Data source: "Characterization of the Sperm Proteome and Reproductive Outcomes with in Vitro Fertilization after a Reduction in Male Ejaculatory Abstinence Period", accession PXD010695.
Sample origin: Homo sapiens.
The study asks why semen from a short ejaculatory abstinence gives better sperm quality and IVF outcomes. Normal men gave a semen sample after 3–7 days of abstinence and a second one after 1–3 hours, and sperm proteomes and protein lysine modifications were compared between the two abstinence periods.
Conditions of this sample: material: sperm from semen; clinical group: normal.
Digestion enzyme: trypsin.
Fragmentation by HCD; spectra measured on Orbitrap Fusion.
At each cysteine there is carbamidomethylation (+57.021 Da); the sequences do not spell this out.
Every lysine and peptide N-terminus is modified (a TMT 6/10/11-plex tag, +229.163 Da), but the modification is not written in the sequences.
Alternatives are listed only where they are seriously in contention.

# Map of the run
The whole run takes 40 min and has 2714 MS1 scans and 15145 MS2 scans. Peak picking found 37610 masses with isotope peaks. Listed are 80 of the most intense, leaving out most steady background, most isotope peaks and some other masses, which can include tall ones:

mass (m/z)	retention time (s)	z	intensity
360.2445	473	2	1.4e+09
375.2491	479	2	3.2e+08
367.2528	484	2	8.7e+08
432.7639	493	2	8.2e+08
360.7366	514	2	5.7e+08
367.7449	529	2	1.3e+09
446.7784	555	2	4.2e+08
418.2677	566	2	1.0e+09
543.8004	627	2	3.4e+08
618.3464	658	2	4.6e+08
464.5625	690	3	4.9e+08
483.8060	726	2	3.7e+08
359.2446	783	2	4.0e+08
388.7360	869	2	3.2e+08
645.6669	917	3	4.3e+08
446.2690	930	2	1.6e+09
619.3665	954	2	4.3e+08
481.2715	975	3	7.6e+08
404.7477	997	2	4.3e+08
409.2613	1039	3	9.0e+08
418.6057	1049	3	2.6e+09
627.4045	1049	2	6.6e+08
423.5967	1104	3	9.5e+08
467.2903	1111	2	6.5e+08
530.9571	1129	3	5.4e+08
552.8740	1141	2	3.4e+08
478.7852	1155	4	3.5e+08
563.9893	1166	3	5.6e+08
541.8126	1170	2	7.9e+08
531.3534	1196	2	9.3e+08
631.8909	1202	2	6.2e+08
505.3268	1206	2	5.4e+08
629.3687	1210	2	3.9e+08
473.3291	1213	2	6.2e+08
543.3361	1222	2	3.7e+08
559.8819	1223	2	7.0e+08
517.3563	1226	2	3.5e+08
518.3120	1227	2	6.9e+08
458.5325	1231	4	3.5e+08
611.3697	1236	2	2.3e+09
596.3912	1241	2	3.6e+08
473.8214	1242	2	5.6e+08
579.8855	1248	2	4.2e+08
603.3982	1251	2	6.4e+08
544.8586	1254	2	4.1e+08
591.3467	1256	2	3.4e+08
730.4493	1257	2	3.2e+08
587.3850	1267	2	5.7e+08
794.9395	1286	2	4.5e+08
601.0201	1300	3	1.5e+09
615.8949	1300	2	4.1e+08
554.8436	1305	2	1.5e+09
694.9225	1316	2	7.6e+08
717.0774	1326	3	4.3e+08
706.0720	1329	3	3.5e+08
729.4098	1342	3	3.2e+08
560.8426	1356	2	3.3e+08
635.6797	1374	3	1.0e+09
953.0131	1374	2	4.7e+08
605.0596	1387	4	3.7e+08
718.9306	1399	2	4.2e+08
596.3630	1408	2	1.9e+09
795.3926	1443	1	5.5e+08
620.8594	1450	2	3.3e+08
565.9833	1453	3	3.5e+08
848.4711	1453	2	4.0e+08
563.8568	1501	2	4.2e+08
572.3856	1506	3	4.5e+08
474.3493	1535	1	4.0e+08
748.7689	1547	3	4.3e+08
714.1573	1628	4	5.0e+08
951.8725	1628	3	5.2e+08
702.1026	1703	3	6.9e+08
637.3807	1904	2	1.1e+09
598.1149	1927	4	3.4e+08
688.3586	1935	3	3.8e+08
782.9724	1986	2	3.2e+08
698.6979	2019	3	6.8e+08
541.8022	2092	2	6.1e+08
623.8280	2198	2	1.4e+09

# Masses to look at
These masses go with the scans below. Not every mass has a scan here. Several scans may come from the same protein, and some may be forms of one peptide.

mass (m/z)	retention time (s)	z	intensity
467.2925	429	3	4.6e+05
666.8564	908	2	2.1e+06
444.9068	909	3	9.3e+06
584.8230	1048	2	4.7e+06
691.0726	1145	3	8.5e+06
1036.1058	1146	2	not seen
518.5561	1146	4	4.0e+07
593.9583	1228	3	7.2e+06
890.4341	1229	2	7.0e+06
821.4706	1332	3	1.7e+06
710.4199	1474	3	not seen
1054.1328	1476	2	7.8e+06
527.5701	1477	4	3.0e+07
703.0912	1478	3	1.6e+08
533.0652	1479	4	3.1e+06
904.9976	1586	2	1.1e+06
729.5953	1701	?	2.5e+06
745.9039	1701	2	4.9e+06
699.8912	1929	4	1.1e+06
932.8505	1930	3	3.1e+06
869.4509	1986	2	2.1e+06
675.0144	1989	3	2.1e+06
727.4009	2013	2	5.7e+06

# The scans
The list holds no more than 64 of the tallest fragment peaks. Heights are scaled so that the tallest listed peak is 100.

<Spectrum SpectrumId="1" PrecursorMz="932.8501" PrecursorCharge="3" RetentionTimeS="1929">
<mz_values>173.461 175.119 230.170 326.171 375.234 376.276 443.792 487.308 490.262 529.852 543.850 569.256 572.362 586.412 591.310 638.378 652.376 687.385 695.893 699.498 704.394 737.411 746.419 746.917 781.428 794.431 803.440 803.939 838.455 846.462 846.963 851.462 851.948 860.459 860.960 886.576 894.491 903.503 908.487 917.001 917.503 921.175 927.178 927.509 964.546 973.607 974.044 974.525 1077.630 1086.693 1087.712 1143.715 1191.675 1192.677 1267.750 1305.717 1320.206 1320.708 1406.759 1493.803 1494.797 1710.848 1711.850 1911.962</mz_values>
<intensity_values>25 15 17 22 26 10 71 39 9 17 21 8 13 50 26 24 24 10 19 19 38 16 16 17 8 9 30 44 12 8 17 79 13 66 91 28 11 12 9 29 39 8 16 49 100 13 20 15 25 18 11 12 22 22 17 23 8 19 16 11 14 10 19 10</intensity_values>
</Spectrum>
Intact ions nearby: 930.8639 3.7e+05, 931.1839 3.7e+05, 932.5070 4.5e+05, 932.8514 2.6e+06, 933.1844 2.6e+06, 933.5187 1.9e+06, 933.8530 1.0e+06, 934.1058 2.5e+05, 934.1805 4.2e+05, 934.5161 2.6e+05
Candidates: {"KIADSIGCSTNNILFLTDVTR": "almost certain"}
From: Enolase-phosphatase E1 (ENOPH1, Q9UHY7)
Peak labels: 175.119 y1 +R | 375.234 y3 +VT | 490.262 y4 +D | 591.310 y5 +T | 704.394 y6 +L | 851.462 y7 +F | 964.546 y8 +L | 1077.630 y9 +I | 1191.675 y10 +N | 1305.717 y11 +N | 1406.759 y12 +T | 1493.803 y13 +S | 1710.848 y15 +GC | 886.576 b4 | 443.792 b4++ | 973.607 b5 +S | 487.308 b5++ | 1086.693 b6 +I | 543.850 b6++ | 1143.715 b7 +G | 572.362 b7++ | 652.376 b8++ +C | 695.893 b9++ +S | 746.419 b10++ +T | 803.440 b11++ +N | 860.459 b12++ +N | 917.001 b13++ +I | 687.385 b9-NH3++ | 737.411 b10-H2O++ | 794.431 b11-H2O++ | 851.948 b12-NH3++ | 908.487 b13-NH3++ | 927.178 precursor-NH3+++ | 230.170 cleaved tag | 746.917 b10++ 13C | 803.939 b11++ 13C | 860.960 b12++ 13C | 917.503 b13++ 13C | 927.509 precursor-NH3+++ 13C | 1192.677 y10 13C | 1494.797 y13 13C | 1711.850 y15 13C

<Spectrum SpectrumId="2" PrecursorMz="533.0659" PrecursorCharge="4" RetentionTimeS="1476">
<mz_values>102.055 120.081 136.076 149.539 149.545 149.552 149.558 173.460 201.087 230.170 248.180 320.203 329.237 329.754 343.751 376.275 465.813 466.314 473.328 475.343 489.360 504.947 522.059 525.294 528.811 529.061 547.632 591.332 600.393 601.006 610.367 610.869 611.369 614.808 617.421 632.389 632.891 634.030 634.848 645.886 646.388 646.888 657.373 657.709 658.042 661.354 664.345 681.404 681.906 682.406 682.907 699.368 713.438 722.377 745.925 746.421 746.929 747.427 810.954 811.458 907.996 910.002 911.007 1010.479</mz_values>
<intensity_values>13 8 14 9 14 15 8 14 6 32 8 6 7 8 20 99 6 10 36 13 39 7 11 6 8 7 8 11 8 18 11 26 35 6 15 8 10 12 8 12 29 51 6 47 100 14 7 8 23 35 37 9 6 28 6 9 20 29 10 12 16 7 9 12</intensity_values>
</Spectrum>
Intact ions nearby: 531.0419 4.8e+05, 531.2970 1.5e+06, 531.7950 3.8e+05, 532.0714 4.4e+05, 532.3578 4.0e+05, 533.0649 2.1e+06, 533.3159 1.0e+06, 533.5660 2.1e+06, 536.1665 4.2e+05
Candidates: {"VKPFMTGAAEQIK with a sodium ion in place of a proton (+21.982 Da) (unlocalised)": "highly likely"}
From: Translationally-controlled tumor protein (TPT1, P13693) (or a close relative)
Peak labels: 376.275 y1 +K | 489.360 y2 +I | 617.421 y3 +Q | 722.377 y11++ | 601.006 y12+++ +K | 329.237 b1 +V | 343.751 b2++ +K | 465.813 b4++ +PF | 610.367 b7++ +MTG | 645.886 b8++ +A | 681.404 b9++ +A | 600.393 y3-NH3 | 528.811 precursor-NH3++++ | 120.081 immonium F | 230.170 cleaved tag | 529.061 precursor-NH3++++ 13C

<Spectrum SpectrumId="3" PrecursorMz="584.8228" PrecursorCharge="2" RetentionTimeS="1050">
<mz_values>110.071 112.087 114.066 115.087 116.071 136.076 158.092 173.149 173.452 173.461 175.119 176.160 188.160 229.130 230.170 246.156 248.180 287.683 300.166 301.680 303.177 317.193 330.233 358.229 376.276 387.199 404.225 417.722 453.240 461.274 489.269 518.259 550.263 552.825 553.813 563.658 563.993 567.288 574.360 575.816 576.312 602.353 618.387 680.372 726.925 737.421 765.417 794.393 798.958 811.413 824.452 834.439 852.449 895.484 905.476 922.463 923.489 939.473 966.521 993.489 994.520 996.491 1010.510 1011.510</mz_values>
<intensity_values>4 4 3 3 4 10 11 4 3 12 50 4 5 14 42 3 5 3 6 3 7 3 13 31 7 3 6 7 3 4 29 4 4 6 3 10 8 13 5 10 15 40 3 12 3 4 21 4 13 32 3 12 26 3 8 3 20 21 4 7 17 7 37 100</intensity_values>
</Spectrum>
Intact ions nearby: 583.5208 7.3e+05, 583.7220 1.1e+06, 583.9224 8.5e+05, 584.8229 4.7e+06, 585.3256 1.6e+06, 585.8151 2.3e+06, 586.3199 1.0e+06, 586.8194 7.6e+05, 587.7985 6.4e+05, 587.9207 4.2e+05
Candidates: {"QMIYSAAR": "almost certain"}
From: Protein PRRC1 (PRRC1, Q96M27)
Peak labels: 175.119 y1 +R | 246.156 y2 +A | 317.193 y3 +A | 404.225 y4 +S | 567.288 y5 +Y | 680.372 y6 +I | 811.413 y7 +M | 358.229 b1 +Q | 489.269 b2 +M | 602.353 b3 +I | 765.417 b4 +Y | 852.449 b5 +S | 923.489 b6 +A | 994.520 b7 +A | 158.092 y1-NH3 | 229.130 y2-NH3 | 300.166 y3-NH3 | 387.199 y4-NH3 | 550.263 y5-NH3 | 794.393 y7-NH3 | 834.439 b5-H2O | 905.476 b6-H2O | 330.233 a1 | 461.274 a2 | 574.360 a3 | 737.421 a4 | 824.452 a5 | 966.521 a7 | 575.816 precursor-H2O++ | 576.312 precursor-NH3++ | 112.087 immonium R-NH3 | 136.076 immonium Y | 230.170 cleaved tag

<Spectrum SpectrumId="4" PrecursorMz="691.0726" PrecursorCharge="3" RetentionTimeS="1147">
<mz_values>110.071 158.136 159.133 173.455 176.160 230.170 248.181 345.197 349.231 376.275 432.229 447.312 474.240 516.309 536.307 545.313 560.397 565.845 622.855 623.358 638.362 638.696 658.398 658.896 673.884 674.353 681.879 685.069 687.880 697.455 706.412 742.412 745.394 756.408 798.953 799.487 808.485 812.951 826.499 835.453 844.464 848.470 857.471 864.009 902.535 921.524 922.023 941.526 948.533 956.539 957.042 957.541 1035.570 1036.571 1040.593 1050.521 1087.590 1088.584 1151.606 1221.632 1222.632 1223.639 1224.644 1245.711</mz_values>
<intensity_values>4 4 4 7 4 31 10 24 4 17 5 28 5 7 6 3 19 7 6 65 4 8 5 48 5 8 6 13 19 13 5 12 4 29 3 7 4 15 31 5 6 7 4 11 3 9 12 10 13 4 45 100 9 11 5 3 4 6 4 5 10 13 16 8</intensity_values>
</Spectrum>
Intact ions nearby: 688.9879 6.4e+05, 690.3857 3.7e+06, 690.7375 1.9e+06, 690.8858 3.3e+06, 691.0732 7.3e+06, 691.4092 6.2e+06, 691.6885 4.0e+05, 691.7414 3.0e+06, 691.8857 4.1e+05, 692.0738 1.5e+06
Candidates: {"DESLKVDEHLAK": "almost certain"}
From: Annexin A3 (ANXA3, P12429)
Peak labels: 376.275 y1 +K | 447.312 y2 +A | 560.397 y3 +L | 697.455 y4 +H | 349.231 y4++ | 826.499 y5 +E | 941.526 y6 +D | 1040.593 y7 +V | 799.487 y10++ +SLK | 864.009 y11++ +E | 345.197 b1 +D | 474.240 b2 +E | 674.353 b4 +SL | 516.309 b5++ +K | 565.845 b6++ +V | 1245.711 b7 +D | 623.358 b7++ | 687.880 b8++ +E | 756.408 b9++ +H | 812.951 b10++ +L | 848.470 b11++ +A | 808.485 y5-H2O | 685.069 precursor-H2O+++ | 110.071 immonium H | 230.170 cleaved tag

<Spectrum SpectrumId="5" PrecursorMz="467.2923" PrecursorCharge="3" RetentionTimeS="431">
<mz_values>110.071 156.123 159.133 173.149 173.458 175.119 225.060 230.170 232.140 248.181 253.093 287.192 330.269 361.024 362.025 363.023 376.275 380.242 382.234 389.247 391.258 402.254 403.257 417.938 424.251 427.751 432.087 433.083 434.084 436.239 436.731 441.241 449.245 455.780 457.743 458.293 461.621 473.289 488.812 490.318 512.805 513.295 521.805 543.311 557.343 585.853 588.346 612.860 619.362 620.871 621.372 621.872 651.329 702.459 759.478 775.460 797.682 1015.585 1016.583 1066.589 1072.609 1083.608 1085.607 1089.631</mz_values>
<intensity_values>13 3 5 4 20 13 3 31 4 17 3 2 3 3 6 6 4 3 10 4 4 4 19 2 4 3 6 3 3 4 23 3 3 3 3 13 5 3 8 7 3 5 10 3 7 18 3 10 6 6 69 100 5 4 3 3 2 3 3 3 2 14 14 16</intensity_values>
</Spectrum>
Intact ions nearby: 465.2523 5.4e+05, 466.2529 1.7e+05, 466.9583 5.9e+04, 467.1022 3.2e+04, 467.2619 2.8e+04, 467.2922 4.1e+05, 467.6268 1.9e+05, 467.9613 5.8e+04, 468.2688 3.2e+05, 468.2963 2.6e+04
Candidates: unassigned

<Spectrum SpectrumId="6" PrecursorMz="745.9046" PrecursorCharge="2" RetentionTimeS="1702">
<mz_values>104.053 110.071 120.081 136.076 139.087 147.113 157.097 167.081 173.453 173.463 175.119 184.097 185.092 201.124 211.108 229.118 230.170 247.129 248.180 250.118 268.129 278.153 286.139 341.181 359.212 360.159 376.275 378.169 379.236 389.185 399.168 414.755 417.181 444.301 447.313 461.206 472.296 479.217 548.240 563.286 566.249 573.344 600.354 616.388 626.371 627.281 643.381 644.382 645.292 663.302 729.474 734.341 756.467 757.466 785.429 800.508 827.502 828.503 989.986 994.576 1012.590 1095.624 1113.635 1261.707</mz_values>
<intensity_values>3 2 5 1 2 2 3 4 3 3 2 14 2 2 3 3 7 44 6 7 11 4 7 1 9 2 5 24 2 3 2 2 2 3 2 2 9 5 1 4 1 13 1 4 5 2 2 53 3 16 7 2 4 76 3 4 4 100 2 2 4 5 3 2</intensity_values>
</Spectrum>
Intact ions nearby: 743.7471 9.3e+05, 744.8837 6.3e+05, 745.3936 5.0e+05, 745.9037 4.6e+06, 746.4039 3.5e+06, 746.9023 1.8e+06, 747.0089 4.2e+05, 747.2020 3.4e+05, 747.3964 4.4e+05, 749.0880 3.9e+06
Candidates: no confident match

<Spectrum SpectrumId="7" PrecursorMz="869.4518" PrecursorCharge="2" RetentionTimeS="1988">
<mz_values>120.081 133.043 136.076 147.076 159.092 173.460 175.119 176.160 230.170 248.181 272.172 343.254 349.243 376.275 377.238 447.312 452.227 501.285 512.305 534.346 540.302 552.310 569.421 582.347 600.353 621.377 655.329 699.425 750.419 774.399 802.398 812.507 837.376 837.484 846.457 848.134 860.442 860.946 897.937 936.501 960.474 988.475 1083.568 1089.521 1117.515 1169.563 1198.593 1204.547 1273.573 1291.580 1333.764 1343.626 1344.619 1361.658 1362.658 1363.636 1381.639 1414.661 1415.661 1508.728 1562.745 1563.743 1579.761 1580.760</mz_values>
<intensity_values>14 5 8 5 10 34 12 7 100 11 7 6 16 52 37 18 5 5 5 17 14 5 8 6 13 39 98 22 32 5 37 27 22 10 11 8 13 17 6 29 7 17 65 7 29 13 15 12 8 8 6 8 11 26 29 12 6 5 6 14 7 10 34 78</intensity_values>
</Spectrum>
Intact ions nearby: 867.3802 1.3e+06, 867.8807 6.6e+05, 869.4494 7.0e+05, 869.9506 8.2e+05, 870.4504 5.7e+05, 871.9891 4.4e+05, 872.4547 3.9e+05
Candidates: {"FYDFWESSAK": "almost certain"}
From: Serine/threonine-protein kinase WNK2 (WNK2, Q9Y3S1)
Peak labels: 376.275 y1 +K | 447.312 y2 +A | 534.346 y3 +S | 621.377 y4 +S | 750.419 y5 +E | 936.501 y6 +W | 1083.568 y7 +F | 1198.593 y8 +D | 1361.658 y9 +Y | 377.238 b1 +F | 540.302 b2 +Y | 655.329 b3 +D | 802.398 b4 +F | 988.475 b5 +W | 1117.515 b6 +E | 1204.547 b7 +S | 1291.580 b8 +S | 1273.573 b8-H2O | 1344.619 b9-H2O | 349.243 a1 | 512.305 a2 | 774.399 a4 | 1089.521 a6 | 860.442 precursor-H2O++ | 120.081 immonium F | 136.076 immonium Y | 159.092 immonium W | 230.170 cleaved tag | 860.946 precursor-H2O++ 13C | 1362.658 y9 13C

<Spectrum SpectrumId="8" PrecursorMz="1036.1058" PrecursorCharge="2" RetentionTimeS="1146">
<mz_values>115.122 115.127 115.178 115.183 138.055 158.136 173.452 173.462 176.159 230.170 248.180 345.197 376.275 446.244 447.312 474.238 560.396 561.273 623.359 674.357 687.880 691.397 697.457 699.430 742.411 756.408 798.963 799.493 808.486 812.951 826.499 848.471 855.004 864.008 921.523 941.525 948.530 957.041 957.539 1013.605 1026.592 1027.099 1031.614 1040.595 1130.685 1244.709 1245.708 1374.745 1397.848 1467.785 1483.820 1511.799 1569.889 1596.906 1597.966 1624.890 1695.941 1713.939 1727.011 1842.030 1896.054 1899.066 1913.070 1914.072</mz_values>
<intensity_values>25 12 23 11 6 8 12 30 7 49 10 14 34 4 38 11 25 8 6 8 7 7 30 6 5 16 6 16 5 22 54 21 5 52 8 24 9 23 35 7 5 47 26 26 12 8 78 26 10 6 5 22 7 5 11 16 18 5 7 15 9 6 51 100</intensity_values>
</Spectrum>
Same neutral mass as scan 4, in a different charge state and at about the same time. The peaks in common include that scan's y2, y3, y4, y5, y6, y7, y10++ and y11++.
Candidates: {"DESLKVDEHLAK": "almost certain"}
From: Annexin A3 (ANXA3, P12429)
Peak labels: 376.275 y1 +K | 447.312 y2 +A | 560.396 y3 +L | 697.457 y4 +H | 826.499 y5 +E | 941.525 y6 +D | 1040.595 y7 +V | 1397.848 y8 +K | 699.430 y8++ | 1597.966 y10 +SL | 799.493 y10++ | 1727.011 y11 +E | 864.008 y11++ | 345.197 b1 +D | 474.238 b2 +E | 561.273 b3 +S | 674.357 b4 +L | 1031.614 b5 +K | 1130.685 b6 +V | 1245.708 b7 +D | 623.359 b7++ | 1374.745 b8 +E | 687.880 b8++ | 1511.799 b9 +H | 756.408 b9++ | 1624.890 b10 +L | 812.951 b10++ | 1695.941 b11 +A | 848.471 b11++ | 808.486 y5-H2O | 855.004 y11-H2O++ | 1013.605 b5-H2O | 446.244 a2 | 1483.820 a9 | 1596.906 a10 | 1027.099 precursor-H2O++ | 230.170 cleaved tag

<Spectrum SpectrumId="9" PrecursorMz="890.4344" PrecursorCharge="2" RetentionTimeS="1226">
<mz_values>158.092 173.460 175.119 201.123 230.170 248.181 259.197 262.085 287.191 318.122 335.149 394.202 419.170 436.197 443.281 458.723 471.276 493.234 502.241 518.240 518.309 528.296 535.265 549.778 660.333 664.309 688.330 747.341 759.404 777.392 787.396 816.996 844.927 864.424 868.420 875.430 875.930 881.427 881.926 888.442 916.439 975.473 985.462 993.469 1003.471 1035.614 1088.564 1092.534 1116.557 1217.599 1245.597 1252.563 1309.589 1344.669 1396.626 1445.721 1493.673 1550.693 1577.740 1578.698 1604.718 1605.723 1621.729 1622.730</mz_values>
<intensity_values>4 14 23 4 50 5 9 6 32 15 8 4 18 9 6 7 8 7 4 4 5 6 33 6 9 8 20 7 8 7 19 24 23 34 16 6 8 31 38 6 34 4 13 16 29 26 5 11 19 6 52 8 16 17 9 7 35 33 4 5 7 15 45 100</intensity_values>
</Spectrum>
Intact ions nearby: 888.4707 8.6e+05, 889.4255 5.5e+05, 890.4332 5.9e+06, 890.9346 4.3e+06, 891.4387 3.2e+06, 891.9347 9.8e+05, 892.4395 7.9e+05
Candidates: {"GPSGCVESLEVTCR": "almost certain"}
From: Glutamine--tRNA ligase (QARS1, P47897)
Peak labels: 175.119 y1 +R | 335.149 y2 +C | 436.197 y3 +T | 535.265 y4 +V | 664.309 y5 +E | 777.392 y6 +L | 864.424 y7 +S | 993.469 y8 +E | 1092.534 y9 +V | 1252.563 y10 +C | 1309.589 y11 +G | 1396.626 y12 +S | 1493.673 y13 +P | 747.341 y13++ | 287.191 b1 +G | 471.276 b3 +PS | 528.296 b4 +G | 688.330 b5 +C | 787.396 b6 +V | 916.439 b7 +E | 1003.471 b8 +S | 1116.557 b9 +L | 1245.597 b10 +E | 1344.669 b11 +V | 1445.721 b12 +T | 158.092 y1-NH3 | 318.122 y2-NH3 | 419.170 y3-NH3 | 518.240 y4-NH3 | 985.462 b8-H2O | 259.197 a1 | 443.281 a3 | 660.333 a5 | 759.404 a6 | 888.442 a7 | 975.473 a8 | 1088.564 a9 | 1217.599 a10 | 881.427 precursor-H2O++ | 881.926 precursor-NH3++ | 201.123 internal SL | 262.085 internal TC | 230.170 cleaved tag

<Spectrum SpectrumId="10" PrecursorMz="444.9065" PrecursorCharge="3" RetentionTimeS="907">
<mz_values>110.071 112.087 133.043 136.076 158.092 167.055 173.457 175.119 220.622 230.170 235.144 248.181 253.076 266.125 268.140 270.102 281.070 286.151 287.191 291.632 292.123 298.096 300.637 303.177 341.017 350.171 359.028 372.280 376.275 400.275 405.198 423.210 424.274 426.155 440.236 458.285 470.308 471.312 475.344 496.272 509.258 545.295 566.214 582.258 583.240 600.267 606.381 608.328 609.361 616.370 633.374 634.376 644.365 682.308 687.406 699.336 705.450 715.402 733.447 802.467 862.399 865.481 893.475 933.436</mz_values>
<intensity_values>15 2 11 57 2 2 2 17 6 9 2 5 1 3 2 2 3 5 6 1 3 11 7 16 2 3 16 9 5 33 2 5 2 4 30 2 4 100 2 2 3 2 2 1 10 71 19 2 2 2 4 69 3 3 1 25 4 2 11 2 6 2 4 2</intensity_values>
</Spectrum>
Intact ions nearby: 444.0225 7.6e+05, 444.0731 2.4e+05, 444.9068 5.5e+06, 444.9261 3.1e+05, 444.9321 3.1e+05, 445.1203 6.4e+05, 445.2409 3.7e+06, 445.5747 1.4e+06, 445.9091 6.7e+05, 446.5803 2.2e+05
Candidates: {"GLAYVCHQR": "almost certain"}
From: Glutamine--tRNA ligase (QARS1, P47897)
Peak labels: 175.119 y1 +R | 303.177 y2 +Q | 440.236 y3 +H | 220.622 y3++ | 600.267 y4 +C | 300.637 y4++ | 699.336 y5 +V | 350.171 y5++ | 862.399 y6 +Y | 933.436 y7 +A | 287.191 b1 +G | 400.275 b2 +L | 471.312 b3 +A | 634.376 b4 +Y | 733.447 b5 +V | 893.475 b6 +C | 158.092 y1-NH3 | 286.151 y2-NH3 | 423.210 y3-NH3 | 582.258 y4-H2O | 583.240 y4-NH3 | 292.123 y4-NH3++ | 682.308 y5-NH3 | 616.370 b4-H2O | 372.280 a2 | 606.381 a4 | 705.450 a5 | 865.481 a6 | 266.125 internal HQ | 270.102 internal CH-CO | 298.096 internal CH | 426.155 internal CHQ | 110.071 immonium H | 112.087 immonium R-NH3 | 133.043 immonium C(cam) | 136.076 immonium Y | 230.170 cleaved tag

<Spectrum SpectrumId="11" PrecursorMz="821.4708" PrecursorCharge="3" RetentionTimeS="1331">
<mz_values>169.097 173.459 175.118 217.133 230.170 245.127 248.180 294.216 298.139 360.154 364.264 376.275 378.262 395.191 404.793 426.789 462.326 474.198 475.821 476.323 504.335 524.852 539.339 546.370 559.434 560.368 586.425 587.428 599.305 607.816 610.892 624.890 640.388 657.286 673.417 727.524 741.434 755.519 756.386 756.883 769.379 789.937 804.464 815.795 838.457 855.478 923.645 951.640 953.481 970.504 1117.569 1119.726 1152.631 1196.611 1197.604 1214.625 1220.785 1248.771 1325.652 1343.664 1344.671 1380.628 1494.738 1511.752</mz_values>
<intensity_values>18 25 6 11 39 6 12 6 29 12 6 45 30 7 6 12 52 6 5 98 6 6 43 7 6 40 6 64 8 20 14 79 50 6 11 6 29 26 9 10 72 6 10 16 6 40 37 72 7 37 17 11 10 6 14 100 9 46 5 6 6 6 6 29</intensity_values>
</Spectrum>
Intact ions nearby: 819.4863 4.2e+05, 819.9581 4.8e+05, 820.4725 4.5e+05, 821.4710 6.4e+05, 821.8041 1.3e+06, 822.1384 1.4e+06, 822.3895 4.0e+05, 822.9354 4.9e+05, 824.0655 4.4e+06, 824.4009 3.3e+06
Candidates: {"KPAPVPAEPFDNTTYK": "almost certain"}
From: NADH dehydrogenase [ubiquinone] flavoprotein 3, mitochondrial (NDUFV3, P56181)
Peak labels: 376.275 y1 +K | 539.339 y2 +Y | 640.388 y3 +T | 741.434 y4 +T | 855.478 y5 +N | 970.504 y6 +D | 1117.569 y7 +F | 1214.625 y8 +P | 607.816 y8++ | 1343.664 y9 +E | 1511.752 y11 +PA | 756.386 y11++ | 587.428 b1 +K | 294.216 b1++ | 755.519 b3 +PA | 378.262 b3++ | 426.789 b4++ +P | 951.640 b5 +V | 476.323 b5++ | 524.852 b6++ +P | 1119.726 b7 +A | 560.368 b7++ | 1248.771 b8 +E | 624.890 b8++ | 673.417 b9++ +P | 804.464 b11++ +FD | 838.457 y5-NH3 | 953.481 y6-NH3 | 1196.611 y8-H2O | 1197.604 y8-NH3 | 599.305 y8-NH3++ | 1325.652 y9-H2O | 1494.738 y11-NH3 | 559.434 a1 | 727.524 a3 | 923.645 a5 | 1220.785 a8 | 815.795 precursor-NH3+++ | 169.097 internal PA | 217.133 internal PF-CO | 245.127 internal PF | 298.139 internal PAE | 360.154 internal PFD | 395.191 internal PAEP | 474.198 internal PFDN | 657.286 internal PAEPFD | 230.170 cleaved tag | 756.883 y11++ 13C | 1344.671 y9 13C

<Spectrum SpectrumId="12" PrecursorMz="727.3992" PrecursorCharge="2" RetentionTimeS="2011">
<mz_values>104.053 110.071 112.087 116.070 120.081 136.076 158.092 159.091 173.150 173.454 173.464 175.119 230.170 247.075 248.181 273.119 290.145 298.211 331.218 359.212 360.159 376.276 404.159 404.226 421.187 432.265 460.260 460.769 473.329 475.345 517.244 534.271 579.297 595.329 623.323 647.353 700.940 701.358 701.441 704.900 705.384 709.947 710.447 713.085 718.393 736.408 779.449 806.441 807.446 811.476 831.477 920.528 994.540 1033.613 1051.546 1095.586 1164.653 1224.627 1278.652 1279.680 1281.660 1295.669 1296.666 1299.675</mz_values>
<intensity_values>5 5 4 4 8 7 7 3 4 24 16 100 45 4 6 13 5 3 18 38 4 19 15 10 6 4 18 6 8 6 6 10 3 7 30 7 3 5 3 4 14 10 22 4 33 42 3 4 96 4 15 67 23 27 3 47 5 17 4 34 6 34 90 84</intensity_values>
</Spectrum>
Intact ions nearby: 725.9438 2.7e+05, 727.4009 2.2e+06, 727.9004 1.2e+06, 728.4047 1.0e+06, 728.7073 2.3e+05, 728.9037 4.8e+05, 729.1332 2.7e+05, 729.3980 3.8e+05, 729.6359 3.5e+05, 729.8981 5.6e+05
Candidates: {"ETYLAILMDR": "almost certain"}
From: Succinate--CoA ligase [GDP-forming] subunit beta, mitochondrial (SUCLG2, Q96I99)
Peak labels: 175.119 y1 +R | 290.145 y2 +D | 421.187 y3 +M | 534.271 y4 +L | 647.353 y5 +I | 718.393 y6 +A | 831.477 y7 +L | 994.540 y8 +Y | 1095.586 y9 +T | 359.212 b1 +E | 460.260 b2 +T | 623.323 b3 +Y | 736.408 b4 +L | 807.446 b5 +A | 920.528 b6 +I | 1033.613 b7 +L | 1164.653 b8 +M | 1279.680 b9 +D | 158.092 y1-NH3 | 273.119 y2-NH3 | 404.159 y3-NH3 | 517.244 y4-NH3 | 331.218 a1 | 432.265 a2 | 595.329 a3 | 779.449 a5 | 247.075 internal MD | 298.211 internal LAI | 360.159 internal LMD | 104.053 immonium M | 112.087 immonium R-NH3 | 136.076 immonium Y | 230.170 cleaved tag

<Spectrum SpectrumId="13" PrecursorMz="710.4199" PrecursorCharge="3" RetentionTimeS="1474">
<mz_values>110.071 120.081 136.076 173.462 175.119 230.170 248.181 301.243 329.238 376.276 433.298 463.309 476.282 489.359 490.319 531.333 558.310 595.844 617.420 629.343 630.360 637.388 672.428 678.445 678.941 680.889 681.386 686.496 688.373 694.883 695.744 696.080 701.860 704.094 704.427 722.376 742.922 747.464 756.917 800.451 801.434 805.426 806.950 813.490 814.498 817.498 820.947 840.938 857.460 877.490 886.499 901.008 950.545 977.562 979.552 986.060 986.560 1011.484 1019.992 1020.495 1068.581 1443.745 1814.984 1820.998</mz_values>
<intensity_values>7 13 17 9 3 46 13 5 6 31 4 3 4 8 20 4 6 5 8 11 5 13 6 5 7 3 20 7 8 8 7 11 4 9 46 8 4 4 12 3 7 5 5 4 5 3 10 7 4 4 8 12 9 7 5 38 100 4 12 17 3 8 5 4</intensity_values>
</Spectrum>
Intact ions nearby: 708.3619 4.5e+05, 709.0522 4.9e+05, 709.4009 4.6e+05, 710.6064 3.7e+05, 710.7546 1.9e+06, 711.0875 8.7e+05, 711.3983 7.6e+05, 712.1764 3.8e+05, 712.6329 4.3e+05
Same neutral mass as scan 2, in a different charge state and at about the same time. The peaks in common include scan 2's b1, y1, y2, y3 and y11++.
Candidates: {"VKPFMTGAAEQIK and a sodium ion in place of a proton (+21.982 Da), position not fixed by the fragments": "highly likely"}
From: Translationally-controlled tumor protein (TPT1, P13693) (or a close relative)
Peak labels: 376.276 y1 +K | 489.359 y2 +I | 617.420 y3 +Q | 1068.581 y8 | 1443.745 y11 +PFM | 722.376 y11++ | 901.008 y12++ +K | 329.238 b1 +V | 686.496 b2 +K | 531.333 b5++ +PFM | 756.917 b10++ | 820.947 b11++ +Q | 877.490 b12++ +I | 301.243 a1 | 120.081 immonium F | 230.170 cleaved tag

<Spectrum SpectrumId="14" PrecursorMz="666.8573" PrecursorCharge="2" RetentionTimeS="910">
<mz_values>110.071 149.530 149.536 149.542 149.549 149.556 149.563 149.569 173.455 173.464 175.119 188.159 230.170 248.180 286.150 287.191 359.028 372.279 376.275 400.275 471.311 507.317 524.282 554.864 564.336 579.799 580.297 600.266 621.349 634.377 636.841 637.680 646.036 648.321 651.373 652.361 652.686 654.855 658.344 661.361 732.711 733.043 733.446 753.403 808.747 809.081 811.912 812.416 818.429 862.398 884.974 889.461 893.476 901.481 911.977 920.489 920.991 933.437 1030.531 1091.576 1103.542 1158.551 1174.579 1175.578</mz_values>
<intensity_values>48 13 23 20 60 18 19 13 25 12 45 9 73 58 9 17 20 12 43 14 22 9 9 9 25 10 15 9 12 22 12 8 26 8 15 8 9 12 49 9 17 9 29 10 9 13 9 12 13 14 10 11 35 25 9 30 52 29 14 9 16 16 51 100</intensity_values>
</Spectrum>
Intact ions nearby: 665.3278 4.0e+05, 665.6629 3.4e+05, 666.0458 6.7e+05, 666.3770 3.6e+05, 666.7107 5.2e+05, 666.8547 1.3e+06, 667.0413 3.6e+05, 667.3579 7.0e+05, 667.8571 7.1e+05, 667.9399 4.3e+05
Same neutral mass as scan 10, at another charge and at about the same time. Recurring here: that scan's b3, b4, b5, b6, y1, y4, y6 and y7.
Candidates: {"GLAYVCHQR": "almost certain"}
From: Glutamine--tRNA ligase (QARS1, P47897)
Peak labels: 175.119 y1 +R | 600.266 y4 +CHQ | 862.398 y6 +YV | 933.437 y7 +A | 287.191 b1 +G | 400.275 b2 +L | 471.311 b3 +A | 634.377 b4 +Y | 733.446 b5 +V | 893.476 b6 +C | 1030.531 b7 +H | 579.799 b8++ +Q | 286.150 y2-NH3 | 372.279 a2 | 658.344 precursor-NH3++ | 110.071 immonium H | 230.170 cleaved tag | 580.297 b8++ 13C

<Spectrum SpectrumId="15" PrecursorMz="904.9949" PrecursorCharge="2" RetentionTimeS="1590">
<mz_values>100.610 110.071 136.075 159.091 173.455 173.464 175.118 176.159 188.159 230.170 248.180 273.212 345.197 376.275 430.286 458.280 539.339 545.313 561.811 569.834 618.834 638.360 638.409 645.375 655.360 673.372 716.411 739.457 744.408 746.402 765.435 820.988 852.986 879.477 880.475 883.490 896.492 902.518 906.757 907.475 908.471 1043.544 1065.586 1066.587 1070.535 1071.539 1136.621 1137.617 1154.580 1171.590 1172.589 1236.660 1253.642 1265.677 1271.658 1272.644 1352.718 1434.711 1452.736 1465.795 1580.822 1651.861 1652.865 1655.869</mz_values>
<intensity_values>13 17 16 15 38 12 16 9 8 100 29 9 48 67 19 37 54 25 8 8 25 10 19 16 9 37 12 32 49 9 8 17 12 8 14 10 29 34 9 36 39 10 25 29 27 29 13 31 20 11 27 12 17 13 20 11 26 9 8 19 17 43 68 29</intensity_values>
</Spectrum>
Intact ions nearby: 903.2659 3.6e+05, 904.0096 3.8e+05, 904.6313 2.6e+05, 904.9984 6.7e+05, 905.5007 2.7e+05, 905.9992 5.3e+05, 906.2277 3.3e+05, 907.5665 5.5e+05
Candidates: {"DISQAYYTVYK": "almost certain"}
From: Annexin A3 (ANXA3, P12429)
Peak labels: 376.275 y1 +K | 539.339 y2 +Y | 638.409 y3 +V | 739.457 y4 +T | 902.518 y5 +Y | 1065.586 y6 +Y | 1136.621 y7 +A | 345.197 b1 +D | 458.280 b2 +I | 545.313 b3 +S | 673.372 b4 +Q | 744.408 b5 +A | 907.475 b6 +Y | 1070.535 b7 +Y | 1171.590 b8 +T | 655.360 b4-H2O | 430.286 a2 | 645.375 a4 | 716.411 a5 | 879.477 a6 | 136.075 immonium Y | 230.170 cleaved tag | 908.471 b6 13C | 1066.587 y6 13C | 1071.539 b7 13C

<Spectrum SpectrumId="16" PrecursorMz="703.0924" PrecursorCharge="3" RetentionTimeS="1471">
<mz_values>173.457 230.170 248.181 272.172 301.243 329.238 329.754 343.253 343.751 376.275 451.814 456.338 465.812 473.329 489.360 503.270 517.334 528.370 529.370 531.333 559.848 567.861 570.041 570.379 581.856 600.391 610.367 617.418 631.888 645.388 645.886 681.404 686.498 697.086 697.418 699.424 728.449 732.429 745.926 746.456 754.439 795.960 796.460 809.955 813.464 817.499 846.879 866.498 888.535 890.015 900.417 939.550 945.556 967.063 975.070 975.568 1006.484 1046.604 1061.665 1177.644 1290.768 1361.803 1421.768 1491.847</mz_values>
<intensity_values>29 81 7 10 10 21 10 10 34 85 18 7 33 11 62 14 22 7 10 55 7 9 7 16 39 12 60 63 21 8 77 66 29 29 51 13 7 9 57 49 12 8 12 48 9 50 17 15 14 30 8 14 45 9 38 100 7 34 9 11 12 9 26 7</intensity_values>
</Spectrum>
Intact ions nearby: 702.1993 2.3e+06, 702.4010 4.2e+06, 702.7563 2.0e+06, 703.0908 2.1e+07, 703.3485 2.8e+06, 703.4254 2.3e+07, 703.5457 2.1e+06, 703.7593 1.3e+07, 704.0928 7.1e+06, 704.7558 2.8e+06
Relative to scan 2, the neutral mass is about 21.98 Da lighter. Shared peaks include scan 2's b2++, b4++, b7++, b8++, b9++, y1, y2 and y3.
Candidates: {"VKPFMTGAAEQIK": "almost certain"}
From: Translationally-controlled tumor protein (TPT1, P13693) (or a close relative)
Peak labels: 376.275 y1 +K | 489.360 y2 +I | 617.418 y3 +Q | 746.456 y4 +E | 817.499 y5 +A | 888.535 y6 +A | 945.556 y7 +G | 1046.604 y8 +T | 1177.644 y9 +M | 1421.768 y11 +PF | 890.015 y12++ +K | 329.238 b1 +V | 686.498 b2 +K | 343.751 b2++ | 465.812 b4++ +PF | 1061.665 b5 +M | 531.333 b5++ | 581.856 b6++ +T | 610.367 b7++ +G | 1290.768 b8 +A | 645.886 b8++ | 1361.803 b9 +A | 681.404 b9++ | 745.926 b10++ +E | 809.955 b11++ +Q | 866.498 b12++ +I | 600.391 y3-NH3 | 728.449 y4-H2O | 301.243 a1 | 697.086 precursor-H2O+++ | 697.418 precursor-NH3+++ | 230.170 cleaved tag

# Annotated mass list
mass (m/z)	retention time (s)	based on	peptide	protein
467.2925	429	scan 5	not assigned	-
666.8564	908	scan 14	GLAYVCHQR	QARS1
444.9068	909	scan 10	GLAYVCHQR	QARS1
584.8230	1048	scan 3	QMIYSAAR	PRRC1
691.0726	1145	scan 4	DESLKVDEHLAK	ANXA3
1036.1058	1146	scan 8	DESLKVDEHLAK	ANXA3
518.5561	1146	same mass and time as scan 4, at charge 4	DESLKVDEHLAK	ANXA3
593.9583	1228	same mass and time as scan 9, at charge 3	GPSGCVESLEVTCR	QARS1
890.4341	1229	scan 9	GPSGCVESLEVTCR	QARS1
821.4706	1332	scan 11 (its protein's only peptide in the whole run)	KPAPVPAEPFDNTTYK	NDUFV3 (rests on one peptide)
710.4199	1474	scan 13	VKPFMTGAAEQIK, carrying a sodium ion in place of a proton (+21.982 Da) at an undetermined site	TPT1 (or a close relative)
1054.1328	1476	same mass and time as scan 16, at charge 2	VKPFMTGAAEQIK	TPT1 (or a close relative)
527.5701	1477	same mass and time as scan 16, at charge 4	VKPFMTGAAEQIK	TPT1 (or a close relative)
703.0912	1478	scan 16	VKPFMTGAAEQIK	TPT1 (or a close relative)
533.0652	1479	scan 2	VKPFMTGAAEQIK, carrying a sodium ion in place of a proton (+21.982 Da) at an undetermined site	TPT1 (or a close relative)
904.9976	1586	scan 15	DISQAYYTVYK	ANXA3
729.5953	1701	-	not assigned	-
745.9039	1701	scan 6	not assigned	-
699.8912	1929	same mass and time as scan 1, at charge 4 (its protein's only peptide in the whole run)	KIADSIGCSTNNILFLTDVTR	ENOPH1 (rests on one peptide)
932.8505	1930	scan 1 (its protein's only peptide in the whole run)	KIADSIGCSTNNILFLTDVTR	ENOPH1 (rests on one peptide)
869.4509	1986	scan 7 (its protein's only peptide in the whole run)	FYDFWESSAK	WNK2 (rests on one peptide)
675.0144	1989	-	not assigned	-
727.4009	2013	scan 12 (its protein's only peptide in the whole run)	ETYLAILMDR	SUCLG2 (rests on one peptide)

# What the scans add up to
- Scans 4, 8 and 15: 2 peptides of Annexin A3 (ANXA3, P12429). These scans cover residues 127-137 and 165-176 of its 323 residues.
- Scans 9, 10 and 14: 2 peptides of Glutamine--tRNA ligase (QARS1, P47897). These scans cover residues 353-361 and 653-666 of its 775 residues.